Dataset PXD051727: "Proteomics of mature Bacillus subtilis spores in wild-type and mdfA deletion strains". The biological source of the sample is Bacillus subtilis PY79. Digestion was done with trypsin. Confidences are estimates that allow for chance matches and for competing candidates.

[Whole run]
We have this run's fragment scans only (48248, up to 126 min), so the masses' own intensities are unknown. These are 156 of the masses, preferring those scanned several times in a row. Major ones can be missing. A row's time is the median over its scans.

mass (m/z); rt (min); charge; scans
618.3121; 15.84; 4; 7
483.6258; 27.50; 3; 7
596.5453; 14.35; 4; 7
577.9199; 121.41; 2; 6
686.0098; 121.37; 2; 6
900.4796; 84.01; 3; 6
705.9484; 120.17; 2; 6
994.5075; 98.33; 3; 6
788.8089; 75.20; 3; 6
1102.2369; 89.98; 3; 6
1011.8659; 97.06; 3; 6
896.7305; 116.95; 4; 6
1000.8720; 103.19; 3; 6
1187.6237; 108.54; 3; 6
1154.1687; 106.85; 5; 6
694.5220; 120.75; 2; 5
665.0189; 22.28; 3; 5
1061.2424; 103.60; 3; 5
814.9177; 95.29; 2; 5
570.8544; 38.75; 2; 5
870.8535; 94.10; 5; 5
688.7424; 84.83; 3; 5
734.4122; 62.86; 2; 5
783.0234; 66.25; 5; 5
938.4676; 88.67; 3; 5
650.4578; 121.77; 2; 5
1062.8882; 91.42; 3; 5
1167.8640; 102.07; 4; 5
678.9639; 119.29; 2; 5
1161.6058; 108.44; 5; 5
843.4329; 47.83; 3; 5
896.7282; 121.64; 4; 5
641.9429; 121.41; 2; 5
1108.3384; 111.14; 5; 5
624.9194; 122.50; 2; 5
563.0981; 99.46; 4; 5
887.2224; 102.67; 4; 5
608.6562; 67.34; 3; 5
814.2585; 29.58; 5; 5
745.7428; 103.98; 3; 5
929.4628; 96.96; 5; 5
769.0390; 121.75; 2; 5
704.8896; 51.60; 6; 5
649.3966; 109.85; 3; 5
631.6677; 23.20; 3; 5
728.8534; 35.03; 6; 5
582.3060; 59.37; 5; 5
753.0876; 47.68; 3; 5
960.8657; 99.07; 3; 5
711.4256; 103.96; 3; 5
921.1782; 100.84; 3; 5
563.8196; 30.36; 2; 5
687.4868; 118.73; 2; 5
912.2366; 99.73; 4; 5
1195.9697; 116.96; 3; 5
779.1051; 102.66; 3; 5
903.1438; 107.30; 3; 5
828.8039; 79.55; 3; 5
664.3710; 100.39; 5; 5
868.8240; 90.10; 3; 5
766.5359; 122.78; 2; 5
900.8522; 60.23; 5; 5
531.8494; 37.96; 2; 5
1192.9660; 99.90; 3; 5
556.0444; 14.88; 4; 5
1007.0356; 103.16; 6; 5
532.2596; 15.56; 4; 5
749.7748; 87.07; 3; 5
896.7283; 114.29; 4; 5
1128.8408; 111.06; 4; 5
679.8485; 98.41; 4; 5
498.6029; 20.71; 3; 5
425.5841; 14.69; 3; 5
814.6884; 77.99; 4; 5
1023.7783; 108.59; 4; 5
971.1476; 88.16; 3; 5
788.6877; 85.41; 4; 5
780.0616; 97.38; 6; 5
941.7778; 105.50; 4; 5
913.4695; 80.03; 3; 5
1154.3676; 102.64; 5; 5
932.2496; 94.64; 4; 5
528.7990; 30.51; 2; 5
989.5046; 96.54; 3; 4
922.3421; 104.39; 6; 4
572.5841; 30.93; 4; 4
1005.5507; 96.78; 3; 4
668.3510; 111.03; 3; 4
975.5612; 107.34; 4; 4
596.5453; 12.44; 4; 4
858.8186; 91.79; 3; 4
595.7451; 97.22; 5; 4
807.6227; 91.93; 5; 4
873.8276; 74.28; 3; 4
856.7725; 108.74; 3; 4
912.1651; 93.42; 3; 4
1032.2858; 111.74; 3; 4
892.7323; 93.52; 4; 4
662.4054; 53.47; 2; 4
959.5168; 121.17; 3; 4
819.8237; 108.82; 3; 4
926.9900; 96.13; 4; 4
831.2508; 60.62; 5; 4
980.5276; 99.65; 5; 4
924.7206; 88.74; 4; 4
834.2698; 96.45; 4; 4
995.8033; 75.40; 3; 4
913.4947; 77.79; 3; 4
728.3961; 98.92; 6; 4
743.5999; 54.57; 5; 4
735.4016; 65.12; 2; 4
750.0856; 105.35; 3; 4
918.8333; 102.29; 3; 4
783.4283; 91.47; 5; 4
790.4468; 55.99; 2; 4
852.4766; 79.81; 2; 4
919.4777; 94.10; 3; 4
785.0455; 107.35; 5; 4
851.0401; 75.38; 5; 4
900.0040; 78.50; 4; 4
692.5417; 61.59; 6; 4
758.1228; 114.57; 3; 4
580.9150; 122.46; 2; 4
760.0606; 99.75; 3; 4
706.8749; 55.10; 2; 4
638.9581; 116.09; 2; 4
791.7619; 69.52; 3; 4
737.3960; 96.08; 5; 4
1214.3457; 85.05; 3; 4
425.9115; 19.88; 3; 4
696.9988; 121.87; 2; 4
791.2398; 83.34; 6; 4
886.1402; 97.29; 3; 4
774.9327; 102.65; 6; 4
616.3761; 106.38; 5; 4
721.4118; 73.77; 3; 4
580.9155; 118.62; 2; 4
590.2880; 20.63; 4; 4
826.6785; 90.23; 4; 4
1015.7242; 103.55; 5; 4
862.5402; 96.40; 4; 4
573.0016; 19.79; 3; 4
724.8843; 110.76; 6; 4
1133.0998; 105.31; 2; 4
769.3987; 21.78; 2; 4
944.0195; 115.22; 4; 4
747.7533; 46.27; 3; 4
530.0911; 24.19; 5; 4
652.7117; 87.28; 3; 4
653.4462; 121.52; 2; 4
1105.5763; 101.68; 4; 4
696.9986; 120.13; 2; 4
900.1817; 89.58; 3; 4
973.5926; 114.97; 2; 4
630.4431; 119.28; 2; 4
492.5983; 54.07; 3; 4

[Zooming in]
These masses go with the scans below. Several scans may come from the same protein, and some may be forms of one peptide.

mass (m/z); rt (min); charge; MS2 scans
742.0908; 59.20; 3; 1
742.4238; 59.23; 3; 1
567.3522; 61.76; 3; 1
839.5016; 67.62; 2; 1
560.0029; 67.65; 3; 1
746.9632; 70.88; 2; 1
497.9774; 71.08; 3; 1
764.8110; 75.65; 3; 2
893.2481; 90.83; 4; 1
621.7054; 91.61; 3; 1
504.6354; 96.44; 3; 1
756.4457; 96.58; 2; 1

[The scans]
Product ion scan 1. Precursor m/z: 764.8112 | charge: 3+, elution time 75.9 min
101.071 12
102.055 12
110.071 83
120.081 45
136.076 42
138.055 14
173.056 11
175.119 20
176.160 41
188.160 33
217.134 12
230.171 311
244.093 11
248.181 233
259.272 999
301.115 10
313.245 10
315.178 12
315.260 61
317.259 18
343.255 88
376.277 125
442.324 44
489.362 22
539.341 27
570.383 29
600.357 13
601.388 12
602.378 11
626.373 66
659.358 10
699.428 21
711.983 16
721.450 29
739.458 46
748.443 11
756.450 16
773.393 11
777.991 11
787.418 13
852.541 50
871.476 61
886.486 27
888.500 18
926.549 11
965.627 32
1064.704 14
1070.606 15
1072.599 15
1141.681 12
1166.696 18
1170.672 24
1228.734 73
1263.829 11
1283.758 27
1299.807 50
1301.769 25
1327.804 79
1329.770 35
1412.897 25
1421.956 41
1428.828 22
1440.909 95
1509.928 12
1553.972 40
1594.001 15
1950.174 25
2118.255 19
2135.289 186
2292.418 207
Proposed peptides:
#1 (+229.16)-LVQEGDK(+229.16)VIIISYK(+229.16)	confident
Identified fragments:
| m/z | ion |
|---|---|
| 376.277 | y1 +K(+229.16) |
| 539.341 | y2 +Y |
| 626.373 | y3 +S |
| 739.458 | y4 +I |
| 852.541 | y5 +I |
| 965.627 | y6 +I |
| 1064.704 | y7 +V |
| 1421.956 | y8 +K(+229.16) |
| 1594.001 | y10 +GD |
| 1950.174 | y13 +VQE |
| 343.255 | b1 +(+229.16)-L |
| 442.324 | b2 +V |
| 570.383 | b3 +Q |
| 699.428 | b4 +E |
| 756.450 | b5 +G |
| 871.476 | b6 +D |
| 1228.734 | b7 +K(+229.16) |
| 1327.804 | b8 +V |
| 1553.972 | b10 +II |
| 721.450 | y4-H2O |
| 315.260 | a1 |
| 1299.807 | a8 |
| 2292.418 | p |
| 659.358 | internal EGDK(+229.16) |
| 101.071 | Q immonium |
| 102.055 | E immonium |
| 136.076 | Y immonium |
| 230.171 | intact tag |

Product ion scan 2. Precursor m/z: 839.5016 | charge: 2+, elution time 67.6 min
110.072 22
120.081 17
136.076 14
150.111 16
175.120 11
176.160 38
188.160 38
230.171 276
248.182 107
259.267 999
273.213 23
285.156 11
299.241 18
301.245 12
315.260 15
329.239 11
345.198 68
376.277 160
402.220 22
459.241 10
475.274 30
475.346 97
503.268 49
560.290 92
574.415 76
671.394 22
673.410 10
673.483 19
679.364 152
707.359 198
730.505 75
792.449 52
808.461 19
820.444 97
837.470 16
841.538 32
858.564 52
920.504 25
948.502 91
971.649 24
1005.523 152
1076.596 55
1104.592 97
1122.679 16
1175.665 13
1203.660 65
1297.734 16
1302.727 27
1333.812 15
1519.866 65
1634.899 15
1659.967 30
Proposed peptides:
#1 (+229.16)-DGTGFIQGVVVK(+229.16)	confident
Identified fragments:
| m/z | ion |
|---|---|
| 376.277 | y1 +K(+229.16) |
| 475.346 | y2 +V |
| 574.415 | y3 +V |
| 673.483 | y4 +V |
| 730.505 | y5 +G |
| 858.564 | y6 +Q |
| 971.649 | y7 +I |
| 1333.812 | y11 |
| 345.198 | b1 +(+229.16)-D |
| 402.220 | b2 +G |
| 503.268 | b3 +T |
| 560.290 | b4 +G |
| 707.359 | b5 +F |
| 820.444 | b6 +I |
| 948.502 | b7 +Q |
| 1005.523 | b8 +G |
| 1104.592 | b9 +V |
| 1203.660 | b10 +V |
| 1302.727 | b11 +V |
| 841.538 | y6-NH3 |
| 475.274 | a3 |
| 679.364 | a5 |
| 792.449 | a6 |
| 920.504 | a7 |
| 1076.596 | a9 |
| 1175.665 | a10 |
| 285.156 | internal QGV |
| 120.081 | F immonium |
| 230.171 | intact tag |

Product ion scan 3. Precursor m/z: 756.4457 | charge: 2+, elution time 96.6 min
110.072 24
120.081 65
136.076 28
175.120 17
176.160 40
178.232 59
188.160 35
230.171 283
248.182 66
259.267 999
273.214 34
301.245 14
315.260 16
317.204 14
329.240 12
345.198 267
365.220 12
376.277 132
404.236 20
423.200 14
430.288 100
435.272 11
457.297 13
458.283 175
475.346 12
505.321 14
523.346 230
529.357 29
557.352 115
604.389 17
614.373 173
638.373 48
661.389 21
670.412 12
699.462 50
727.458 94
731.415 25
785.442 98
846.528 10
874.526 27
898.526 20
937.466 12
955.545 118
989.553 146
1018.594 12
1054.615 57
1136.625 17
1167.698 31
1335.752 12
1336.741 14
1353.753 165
Proposed peptides:
#1 (+229.16)-DIVGIFDFK(+229.16)	confident
Identified fragments:
| m/z | ion |
|---|---|
| 376.277 | y1 +K(+229.16) |
| 523.346 | y2 +F |
| 638.373 | y3 +D |
| 785.442 | y4 +F |
| 898.526 | y5 +I |
| 955.545 | y6 +G |
| 1054.615 | y7 +V |
| 1167.698 | y8 +I |
| 345.198 | b1 +(+229.16)-D |
| 458.283 | b2 +I |
| 557.352 | b3 +V |
| 614.373 | b4 +G |
| 727.458 | b5 +I |
| 874.526 | b6 +F |
| 989.553 | b7 +D |
| 1136.625 | b8 +F |
| 317.204 | a1 |
| 430.288 | a2 |
| 529.357 | a3 |
| 699.462 | a5 |
| 846.528 | a6 |
| 120.081 | F immonium |
| 230.171 | intact tag |

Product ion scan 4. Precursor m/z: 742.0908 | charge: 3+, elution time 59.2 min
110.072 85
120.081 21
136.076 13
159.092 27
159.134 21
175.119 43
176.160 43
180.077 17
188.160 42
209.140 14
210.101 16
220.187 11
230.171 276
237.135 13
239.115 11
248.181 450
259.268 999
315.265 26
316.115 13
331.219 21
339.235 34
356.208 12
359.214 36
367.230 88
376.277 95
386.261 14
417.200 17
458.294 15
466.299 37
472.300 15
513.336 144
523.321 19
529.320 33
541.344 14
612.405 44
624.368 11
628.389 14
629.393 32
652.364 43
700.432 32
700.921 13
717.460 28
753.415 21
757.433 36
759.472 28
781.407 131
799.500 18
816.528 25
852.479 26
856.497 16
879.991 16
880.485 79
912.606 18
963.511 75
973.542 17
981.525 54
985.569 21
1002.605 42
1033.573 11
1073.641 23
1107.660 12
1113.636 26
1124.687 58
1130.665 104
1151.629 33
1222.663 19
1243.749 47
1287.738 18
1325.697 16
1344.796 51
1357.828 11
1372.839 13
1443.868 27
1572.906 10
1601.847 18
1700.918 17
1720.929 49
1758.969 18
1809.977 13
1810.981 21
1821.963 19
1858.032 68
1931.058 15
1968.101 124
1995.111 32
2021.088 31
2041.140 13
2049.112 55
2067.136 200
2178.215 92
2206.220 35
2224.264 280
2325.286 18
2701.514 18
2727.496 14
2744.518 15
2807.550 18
Proposed peptides:
#1 (+229.16)-HVGEEVTIGAWVANK(+229.16)R	confident
Identified fragments:
| m/z | ion |
|---|---|
| 175.119 | y1 +R |
| 717.460 | y4 +ANK(+229.16) |
| 816.528 | y5 +V |
| 1002.605 | y6 +W |
| 1073.641 | y7 +A |
| 1130.665 | y8 +G |
| 1243.749 | y9 +I |
| 1344.796 | y10 +T |
| 1443.868 | y11 +V |
| 1572.906 | y12 +E |
| 1758.969 | y14 +GE |
| 879.991 | y14++ |
| 1858.032 | y15 +V |
| 367.230 | b1 +(+229.16)-H |
| 466.299 | b2 +V |
| 523.321 | b3 +G |
| 652.364 | b4 +E |
| 781.407 | b5 +E |
| 981.525 | b7 +VT |
| 1151.629 | b9 +IG |
| 1222.663 | b10 +A |
| 629.393 | y3-NH3 |
| 700.432 | y4-NH3 |
| 799.500 | y5-NH3 |
| 1113.636 | y8-NH3 |
| 963.511 | b7-H2O |
| 339.235 | a1 |
| 624.368 | a4 |
| 753.415 | a5 |
| 2224.264 | p |
| 316.115 | internal GEE |
| 110.072 | H immonium |
| 159.092 | W immonium |
| 230.171 | intact tag |

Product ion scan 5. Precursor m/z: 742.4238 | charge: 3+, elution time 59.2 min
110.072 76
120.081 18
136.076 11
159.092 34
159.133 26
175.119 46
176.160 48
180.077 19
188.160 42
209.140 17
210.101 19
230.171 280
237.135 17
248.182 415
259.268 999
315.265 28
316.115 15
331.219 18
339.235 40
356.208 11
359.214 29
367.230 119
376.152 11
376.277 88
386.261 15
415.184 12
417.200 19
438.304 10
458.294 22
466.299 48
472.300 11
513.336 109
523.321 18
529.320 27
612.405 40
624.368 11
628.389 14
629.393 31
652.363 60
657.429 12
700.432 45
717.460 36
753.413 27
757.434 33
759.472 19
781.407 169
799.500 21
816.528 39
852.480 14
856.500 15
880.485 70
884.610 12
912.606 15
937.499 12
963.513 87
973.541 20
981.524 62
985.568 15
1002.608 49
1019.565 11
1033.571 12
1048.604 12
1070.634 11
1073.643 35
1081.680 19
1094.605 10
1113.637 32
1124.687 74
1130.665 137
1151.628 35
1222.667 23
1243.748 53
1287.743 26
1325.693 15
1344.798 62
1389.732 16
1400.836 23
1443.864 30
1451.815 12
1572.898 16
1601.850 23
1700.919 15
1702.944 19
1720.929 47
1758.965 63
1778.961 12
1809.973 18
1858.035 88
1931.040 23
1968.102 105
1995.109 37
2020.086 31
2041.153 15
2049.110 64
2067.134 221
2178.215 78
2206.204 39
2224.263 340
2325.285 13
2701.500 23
Proposed peptides:
#1 (+229.16)-HVGEEVTIGAWVANK(+229.16)R isolated at M+1	confident
Identified fragments:
| m/z | ion |
|---|---|
| 175.119 | y1 +R |
| 717.460 | y4 +ANK(+229.16) |
| 816.528 | y5 +V |
| 1002.608 | y6 +W |
| 1073.643 | y7 +A |
| 1130.665 | y8 +G |
| 1243.748 | y9 +I |
| 1344.798 | y10 +T |
| 1443.864 | y11 +V |
| 1572.898 | y12 +E |
| 1758.965 | y14 +GE |
| 1858.035 | y15 +V |
| 367.230 | b1 +(+229.16)-H |
| 466.299 | b2 +V |
| 523.321 | b3 +G |
| 652.363 | b4 +E |
| 781.407 | b5 +E |
| 981.524 | b7 +VT |
| 1094.605 | b8 +I |
| 1151.628 | b9 +G |
| 1222.667 | b10 +A |
| 629.393 | y3-NH3 |
| 700.432 | y4-NH3 |
| 799.500 | y5-NH3 |
| 1113.637 | y8-NH3 |
| 963.513 | b7-H2O |
| 339.235 | a1 |
| 438.304 | a2 |
| 624.368 | a4 |
| 753.413 | a5 |
| 2224.263 | p |
| 316.115 | internal GEE |
| 415.184 | internal VGEE |
| 110.072 | H immonium |
| 159.092 | W immonium |
| 230.171 | intact tag |

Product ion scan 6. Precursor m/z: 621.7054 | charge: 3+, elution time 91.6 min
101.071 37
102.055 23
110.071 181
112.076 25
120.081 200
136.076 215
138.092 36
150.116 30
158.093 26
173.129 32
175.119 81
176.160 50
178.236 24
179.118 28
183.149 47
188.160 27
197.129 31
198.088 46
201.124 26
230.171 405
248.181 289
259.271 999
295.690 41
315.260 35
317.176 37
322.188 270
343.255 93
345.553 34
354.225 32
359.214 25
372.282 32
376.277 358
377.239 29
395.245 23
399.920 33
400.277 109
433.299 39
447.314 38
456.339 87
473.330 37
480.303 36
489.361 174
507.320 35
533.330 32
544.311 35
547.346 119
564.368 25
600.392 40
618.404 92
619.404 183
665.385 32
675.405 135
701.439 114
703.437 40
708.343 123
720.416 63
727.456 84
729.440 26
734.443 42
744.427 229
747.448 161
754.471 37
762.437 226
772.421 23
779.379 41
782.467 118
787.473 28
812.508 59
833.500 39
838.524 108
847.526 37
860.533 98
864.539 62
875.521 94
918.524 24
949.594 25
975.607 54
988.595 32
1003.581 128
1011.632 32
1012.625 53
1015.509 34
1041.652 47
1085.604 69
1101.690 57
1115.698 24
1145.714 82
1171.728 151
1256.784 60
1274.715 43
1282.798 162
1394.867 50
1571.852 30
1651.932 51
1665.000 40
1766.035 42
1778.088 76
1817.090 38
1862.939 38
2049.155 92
Proposed peptides:
#1 (+229.16)-GIFQSLQIEELK(+229.16)	confident
Identified fragments:
| m/z | ion |
|---|---|
| 376.277 | y1 +K(+229.16) |
| 489.361 | y2 +L |
| 618.404 | y3 +E |
| 747.448 | y4 +E |
| 860.533 | y5 +I |
| 988.595 | y6 +Q |
| 400.277 | b2 +(+229.16)-GI |
| 547.346 | b3 +F |
| 675.405 | b4 +Q |
| 762.437 | b5 +S |
| 875.521 | b6 +L |
| 1003.581 | b7 +Q |
| 600.392 | y3-H2O |
| 729.440 | y4-H2O |
| 744.427 | b5-H2O |
| 372.282 | a2 |
| 734.443 | a5 |
| 847.526 | a6 |
| 101.071 | Q immonium |
| 102.055 | E immonium |
| 120.081 | F immonium |
| 230.171 | intact tag |

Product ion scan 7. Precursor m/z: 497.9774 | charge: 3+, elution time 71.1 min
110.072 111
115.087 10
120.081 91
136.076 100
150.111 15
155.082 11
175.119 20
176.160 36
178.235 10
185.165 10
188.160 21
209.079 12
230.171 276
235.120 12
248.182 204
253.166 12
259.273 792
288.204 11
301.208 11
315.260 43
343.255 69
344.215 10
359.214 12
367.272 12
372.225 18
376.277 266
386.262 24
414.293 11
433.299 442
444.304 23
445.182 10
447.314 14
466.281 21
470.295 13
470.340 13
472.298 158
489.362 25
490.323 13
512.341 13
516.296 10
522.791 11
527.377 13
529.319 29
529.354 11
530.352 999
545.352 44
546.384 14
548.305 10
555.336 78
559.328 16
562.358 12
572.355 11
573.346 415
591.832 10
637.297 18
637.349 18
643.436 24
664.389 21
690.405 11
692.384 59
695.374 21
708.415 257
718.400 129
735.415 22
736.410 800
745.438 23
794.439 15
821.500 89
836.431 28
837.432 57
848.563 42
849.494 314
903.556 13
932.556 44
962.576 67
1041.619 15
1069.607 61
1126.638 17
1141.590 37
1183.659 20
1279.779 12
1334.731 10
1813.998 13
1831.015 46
Proposed peptides:
#1 (+229.16)-LETYIIPGK(+229.16)	confident
Identified fragments:
| m/z | ion |
|---|---|
| 376.277 | y1 +K(+229.16) |
| 433.299 | y2 +G |
| 530.352 | y3 +P |
| 643.436 | y4 +I |
| 343.255 | b1 +(+229.16)-L |
| 472.298 | b2 +E |
| 573.346 | b3 +T |
| 736.410 | b4 +Y |
| 849.494 | b5 +I |
| 962.576 | b6 +I |
| 512.341 | y3-H2O |
| 555.336 | b3-H2O |
| 718.400 | b4-H2O |
| 1041.619 | b7-H2O |
| 315.260 | a1 |
| 444.304 | a2 |
| 545.352 | a3 |
| 708.415 | a4 |
| 821.500 | a5 |
| 155.082 | internal PG |
| 136.076 | Y immonium |
| 230.171 | intact tag |

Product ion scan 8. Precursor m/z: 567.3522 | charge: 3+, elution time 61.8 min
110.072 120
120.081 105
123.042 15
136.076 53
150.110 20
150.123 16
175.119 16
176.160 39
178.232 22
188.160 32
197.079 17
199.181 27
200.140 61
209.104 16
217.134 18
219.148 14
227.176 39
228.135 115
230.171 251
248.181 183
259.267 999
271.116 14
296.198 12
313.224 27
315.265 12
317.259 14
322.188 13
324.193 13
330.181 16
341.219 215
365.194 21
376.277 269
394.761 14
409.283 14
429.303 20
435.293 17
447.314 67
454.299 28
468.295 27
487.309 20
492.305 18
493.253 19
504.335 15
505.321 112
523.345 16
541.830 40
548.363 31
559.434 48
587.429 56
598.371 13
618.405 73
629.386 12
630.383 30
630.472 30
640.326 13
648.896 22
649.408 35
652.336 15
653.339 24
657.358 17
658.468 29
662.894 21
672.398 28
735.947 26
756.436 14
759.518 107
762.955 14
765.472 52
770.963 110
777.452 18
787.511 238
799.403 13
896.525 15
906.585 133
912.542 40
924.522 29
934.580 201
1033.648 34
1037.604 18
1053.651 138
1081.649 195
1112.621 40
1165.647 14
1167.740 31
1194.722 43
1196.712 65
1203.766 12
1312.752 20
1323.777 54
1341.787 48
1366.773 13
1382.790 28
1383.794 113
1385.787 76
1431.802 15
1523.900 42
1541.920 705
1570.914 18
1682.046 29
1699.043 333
Proposed peptides:
#1 (+229.16)-K(+229.16)AEFFIEK(+229.16) isolated at M+1	confident
Identified fragments:
| m/z | ion |
|---|---|
| 376.277 | y1 +K(+229.16) |
| 505.321 | y2 +E |
| 618.405 | y3 +I |
| 765.472 | y4 +F |
| 912.542 | y5 +F |
| 1112.621 | y7 +AE |
| 587.429 | b1 +(+229.16)-K(+229.16) |
| 658.468 | b2 +A |
| 787.511 | b3 +E |
| 934.580 | b4 +F |
| 1081.649 | b5 +F |
| 1194.722 | b6 +I |
| 1323.777 | b7 +E |
| 487.309 | y2-H2O |
| 559.434 | a1 |
| 630.472 | a2 |
| 759.518 | a3 |
| 906.585 | a4 |
| 1053.651 | a5 |
| 1699.043 | p |
| 120.081 | F immonium |
| 230.171 | intact tag |

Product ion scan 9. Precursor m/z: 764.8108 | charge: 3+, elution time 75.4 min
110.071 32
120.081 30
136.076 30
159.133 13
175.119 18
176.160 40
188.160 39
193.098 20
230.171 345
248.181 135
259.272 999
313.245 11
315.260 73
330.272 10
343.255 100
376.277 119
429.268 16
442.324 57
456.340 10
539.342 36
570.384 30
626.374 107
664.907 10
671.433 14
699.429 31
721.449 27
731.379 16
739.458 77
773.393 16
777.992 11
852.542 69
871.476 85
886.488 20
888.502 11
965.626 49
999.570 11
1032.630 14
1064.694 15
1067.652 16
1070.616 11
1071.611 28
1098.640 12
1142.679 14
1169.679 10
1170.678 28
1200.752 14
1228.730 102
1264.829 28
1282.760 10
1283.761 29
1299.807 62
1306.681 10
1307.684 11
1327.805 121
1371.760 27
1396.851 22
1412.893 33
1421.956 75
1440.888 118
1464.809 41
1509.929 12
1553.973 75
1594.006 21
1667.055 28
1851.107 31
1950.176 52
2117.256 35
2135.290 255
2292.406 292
Same precursor as scan 1. Shared peaks include scan 1's y3, y4, y5, y6, y7, y8, y10 and y13.
Proposed peptides:
#1 (+229.16)-LVQEGDK(+229.16)VIIISYK(+229.16)	confident
Identified fragments:
| m/z | ion |
|---|---|
| 376.277 | y1 +K(+229.16) |
| 539.342 | y2 +Y |
| 626.374 | y3 +S |
| 739.458 | y4 +I |
| 852.542 | y5 +I |
| 965.626 | y6 +I |
| 1064.694 | y7 +V |
| 1421.956 | y8 +K(+229.16) |
| 1594.006 | y10 +GD |
| 1851.107 | y12 +QE |
| 1950.176 | y13 +V |
| 343.255 | b1 +(+229.16)-L |
| 442.324 | b2 +V |
| 570.384 | b3 +Q |
| 699.429 | b4 +E |
| 871.476 | b6 +GD |
| 1228.730 | b7 +K(+229.16) |
| 1327.805 | b8 +V |
| 1440.888 | b9 +I |
| 1553.973 | b10 +I |
| 1667.055 | b11 +I |
| 721.449 | y4-H2O |
| 315.260 | a1 |
| 671.433 | a4 |
| 1299.807 | a8 |
| 1412.893 | a9 |
| 136.076 | Y immonium |
| 230.171 | intact tag |

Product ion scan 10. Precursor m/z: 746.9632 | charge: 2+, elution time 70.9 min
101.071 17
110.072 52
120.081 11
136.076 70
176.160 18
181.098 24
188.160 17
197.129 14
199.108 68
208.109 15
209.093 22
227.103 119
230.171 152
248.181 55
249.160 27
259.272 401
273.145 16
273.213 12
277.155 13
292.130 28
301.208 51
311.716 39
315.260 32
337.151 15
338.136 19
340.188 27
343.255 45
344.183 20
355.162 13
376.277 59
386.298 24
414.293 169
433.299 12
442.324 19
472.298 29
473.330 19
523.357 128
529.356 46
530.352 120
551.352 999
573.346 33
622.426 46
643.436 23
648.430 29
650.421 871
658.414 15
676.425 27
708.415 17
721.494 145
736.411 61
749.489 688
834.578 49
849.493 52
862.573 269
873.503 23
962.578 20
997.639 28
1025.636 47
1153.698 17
Proposed peptides:
#1 (+229.16)-LETYIIPGK(+229.16) isolated at M+1	fairly confident
Identified fragments:
| m/z | ion |
|---|---|
| 376.277 | y1 +K(+229.16) |
| 433.299 | y2 +G |
| 530.352 | y3 +P |
| 643.436 | y4 +I |
| 343.255 | b1 +(+229.16)-L |
| 472.298 | b2 +E |
| 573.346 | b3 +T |
| 736.411 | b4 +Y |
| 849.493 | b5 +I |
| 962.578 | b6 +I |
| 315.260 | a1 |
| 708.415 | a4 |
| 136.076 | Y immonium |
| 230.171 | intact tag |

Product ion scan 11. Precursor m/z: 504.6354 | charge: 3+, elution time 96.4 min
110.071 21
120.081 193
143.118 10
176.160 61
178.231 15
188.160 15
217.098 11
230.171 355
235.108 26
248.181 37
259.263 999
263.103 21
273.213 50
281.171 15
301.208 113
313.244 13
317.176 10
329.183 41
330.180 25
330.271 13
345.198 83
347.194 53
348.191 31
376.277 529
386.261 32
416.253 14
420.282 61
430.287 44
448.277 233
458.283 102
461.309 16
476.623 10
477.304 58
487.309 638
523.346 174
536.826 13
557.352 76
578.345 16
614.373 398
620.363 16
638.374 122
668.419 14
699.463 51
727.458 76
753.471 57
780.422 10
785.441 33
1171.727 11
Same neutral mass as scan 3, in a different charge state and at about the same time. Recurring here: scan 3's b2, b3, b4, b5, y1, y2, y3 and y4.
Proposed peptides:
#1 (+229.16)-DIVGIFDFK(+229.16)	confident
Identified fragments:
| m/z | ion |
|---|---|
| 376.277 | y1 +K(+229.16) |
| 523.346 | y2 +F |
| 638.374 | y3 +D |
| 785.441 | y4 +F |
| 345.198 | b1 +(+229.16)-D |
| 458.283 | b2 +I |
| 557.352 | b3 +V |
| 614.373 | b4 +G |
| 727.458 | b5 +I |
| 620.363 | y3-H2O |
| 430.287 | a2 |
| 699.463 | a5 |
| 120.081 | F immonium |
| 230.171 | intact tag |

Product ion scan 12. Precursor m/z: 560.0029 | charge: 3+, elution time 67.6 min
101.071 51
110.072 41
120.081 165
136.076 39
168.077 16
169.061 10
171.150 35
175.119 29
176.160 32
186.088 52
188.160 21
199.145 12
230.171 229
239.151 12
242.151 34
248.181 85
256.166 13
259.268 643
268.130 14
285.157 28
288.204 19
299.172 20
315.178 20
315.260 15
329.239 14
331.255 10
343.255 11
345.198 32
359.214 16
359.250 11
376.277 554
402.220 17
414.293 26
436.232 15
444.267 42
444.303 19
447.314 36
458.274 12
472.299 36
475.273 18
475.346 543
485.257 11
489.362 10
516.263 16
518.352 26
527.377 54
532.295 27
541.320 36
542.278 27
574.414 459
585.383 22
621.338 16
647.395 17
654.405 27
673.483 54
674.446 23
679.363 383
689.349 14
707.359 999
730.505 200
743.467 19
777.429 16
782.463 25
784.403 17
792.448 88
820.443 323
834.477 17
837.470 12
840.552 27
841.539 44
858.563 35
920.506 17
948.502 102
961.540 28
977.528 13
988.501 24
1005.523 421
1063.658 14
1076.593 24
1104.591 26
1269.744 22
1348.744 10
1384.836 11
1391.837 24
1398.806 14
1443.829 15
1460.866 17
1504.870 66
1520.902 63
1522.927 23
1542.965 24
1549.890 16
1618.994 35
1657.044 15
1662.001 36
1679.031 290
Same neutral mass as scan 2, in a different charge state and at about the same time. Recurring here: that scan's b8, b9, y1, y2, y3, y4, y5 and y6.
Proposed peptides:
#1 (+229.16)-DGTGFIQGVVVK(+229.16)	confident
Identified fragments:
| m/z | ion |
|---|---|
| 376.277 | y1 +K(+229.16) |
| 475.346 | y2 +V |
| 574.414 | y3 +V |
| 673.483 | y4 +V |
| 730.505 | y5 +G |
| 858.563 | y6 +Q |
| 345.198 | b1 +(+229.16)-D |
| 402.220 | b2 +G |
| 707.359 | b5 +TGF |
| 820.443 | b6 +I |
| 948.502 | b7 +Q |
| 1005.523 | b8 +G |
| 1104.591 | b9 +V |
| 359.250 | y1-NH3 |
| 841.539 | y6-NH3 |
| 485.257 | b3-H2O |
| 542.278 | b4-H2O |
| 689.349 | b5-H2O |
| 988.501 | b8-NH3 |
| 475.273 | a3 |
| 679.363 | a5 |
| 792.448 | a6 |
| 920.506 | a7 |
| 977.528 | a8 |
| 1076.593 | a9 |
| 171.150 | internal VV-CO |
| 186.088 | internal QG |
| 199.145 | internal VV |
| 242.151 | internal IQ |
| 256.166 | internal GVV |
| 285.157 | internal QGV |
| 299.172 | internal IQG |
| 101.071 | Q immonium |
| 120.081 | F immonium |
| 230.171 | intact tag |

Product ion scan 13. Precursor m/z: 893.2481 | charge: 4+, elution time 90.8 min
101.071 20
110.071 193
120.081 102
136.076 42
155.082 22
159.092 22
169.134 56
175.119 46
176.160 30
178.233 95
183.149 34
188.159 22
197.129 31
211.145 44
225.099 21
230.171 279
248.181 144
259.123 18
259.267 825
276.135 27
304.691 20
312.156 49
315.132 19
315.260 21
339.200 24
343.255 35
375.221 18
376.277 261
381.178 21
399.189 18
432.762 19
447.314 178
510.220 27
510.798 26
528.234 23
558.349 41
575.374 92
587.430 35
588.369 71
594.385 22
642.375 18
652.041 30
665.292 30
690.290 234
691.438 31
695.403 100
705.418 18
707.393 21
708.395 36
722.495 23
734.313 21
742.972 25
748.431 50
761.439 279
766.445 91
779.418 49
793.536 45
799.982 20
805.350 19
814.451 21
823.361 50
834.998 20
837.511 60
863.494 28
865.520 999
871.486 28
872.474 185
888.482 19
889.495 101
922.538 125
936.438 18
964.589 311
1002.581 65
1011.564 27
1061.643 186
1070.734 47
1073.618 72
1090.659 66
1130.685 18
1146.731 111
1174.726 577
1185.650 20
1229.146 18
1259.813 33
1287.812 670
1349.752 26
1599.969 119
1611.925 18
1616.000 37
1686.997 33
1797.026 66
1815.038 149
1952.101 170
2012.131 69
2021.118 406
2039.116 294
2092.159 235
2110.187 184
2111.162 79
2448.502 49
Proposed peptides: not identified
Some peaks fit a peptide that may have been co-isolated: (+229.16)-K(+229.16)YDVPLLPVDSEHSAIFQALQGEQAK(+229.16), 4+, precursor 893.50. Ions: y1 376.277, y2 447.314, y3 575.374, y5 761.439, b3 865.520, y6 889.495, b4 964.589, y7 1002.581, b5 1061.643, y8 1073.618, b6 1174.726, b7 1287.812, b12 1815.038, b13 1952.101, b14 2039.116

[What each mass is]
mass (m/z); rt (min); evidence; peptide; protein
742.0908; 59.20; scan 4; (+229.16)-HVGEEVTIGAWVANK(+229.16)R; asnS
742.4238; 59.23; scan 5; (+229.16)-HVGEEVTIGAWVANK(+229.16)R isolated at M+1; asnS
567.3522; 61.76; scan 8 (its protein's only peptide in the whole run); (+229.16)-K(+229.16)AEFFIEK(+229.16) isolated at M+1; mtnU (rests on one peptide)
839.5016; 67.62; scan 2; (+229.16)-DGTGFIQGVVVK(+229.16); asnS
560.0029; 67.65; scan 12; (+229.16)-DGTGFIQGVVVK(+229.16); asnS
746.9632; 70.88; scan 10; (+229.16)-LETYIIPGK(+229.16) isolated at M+1; panD
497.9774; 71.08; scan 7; (+229.16)-LETYIIPGK(+229.16); panD
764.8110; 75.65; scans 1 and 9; (+229.16)-LVQEGDK(+229.16)VIIISYK(+229.16); panD
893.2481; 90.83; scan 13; unknown; -
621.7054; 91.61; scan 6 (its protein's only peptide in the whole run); (+229.16)-GIFQSLQIEELK(+229.16); yhaR (rests on one peptide)
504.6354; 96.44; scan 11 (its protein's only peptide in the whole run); (+229.16)-DIVGIFDFK(+229.16); remB (rests on one peptide)
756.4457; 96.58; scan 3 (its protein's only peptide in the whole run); (+229.16)-DIVGIFDFK(+229.16); remB (rests on one peptide)

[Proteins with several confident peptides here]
- Scans 1, 7, 9 and 10: 2 peptides of Aspartate 1-decarboxylase (panD, P52999). These scans cover residues 55-63 and 78-91 of its 127 residues.
- Scans 2, 4, 5 and 12: 2 peptides of Asparagine--tRNA ligase (asnS, P39772). These scans cover residues 11-26 and 38-49 of its 430 residues.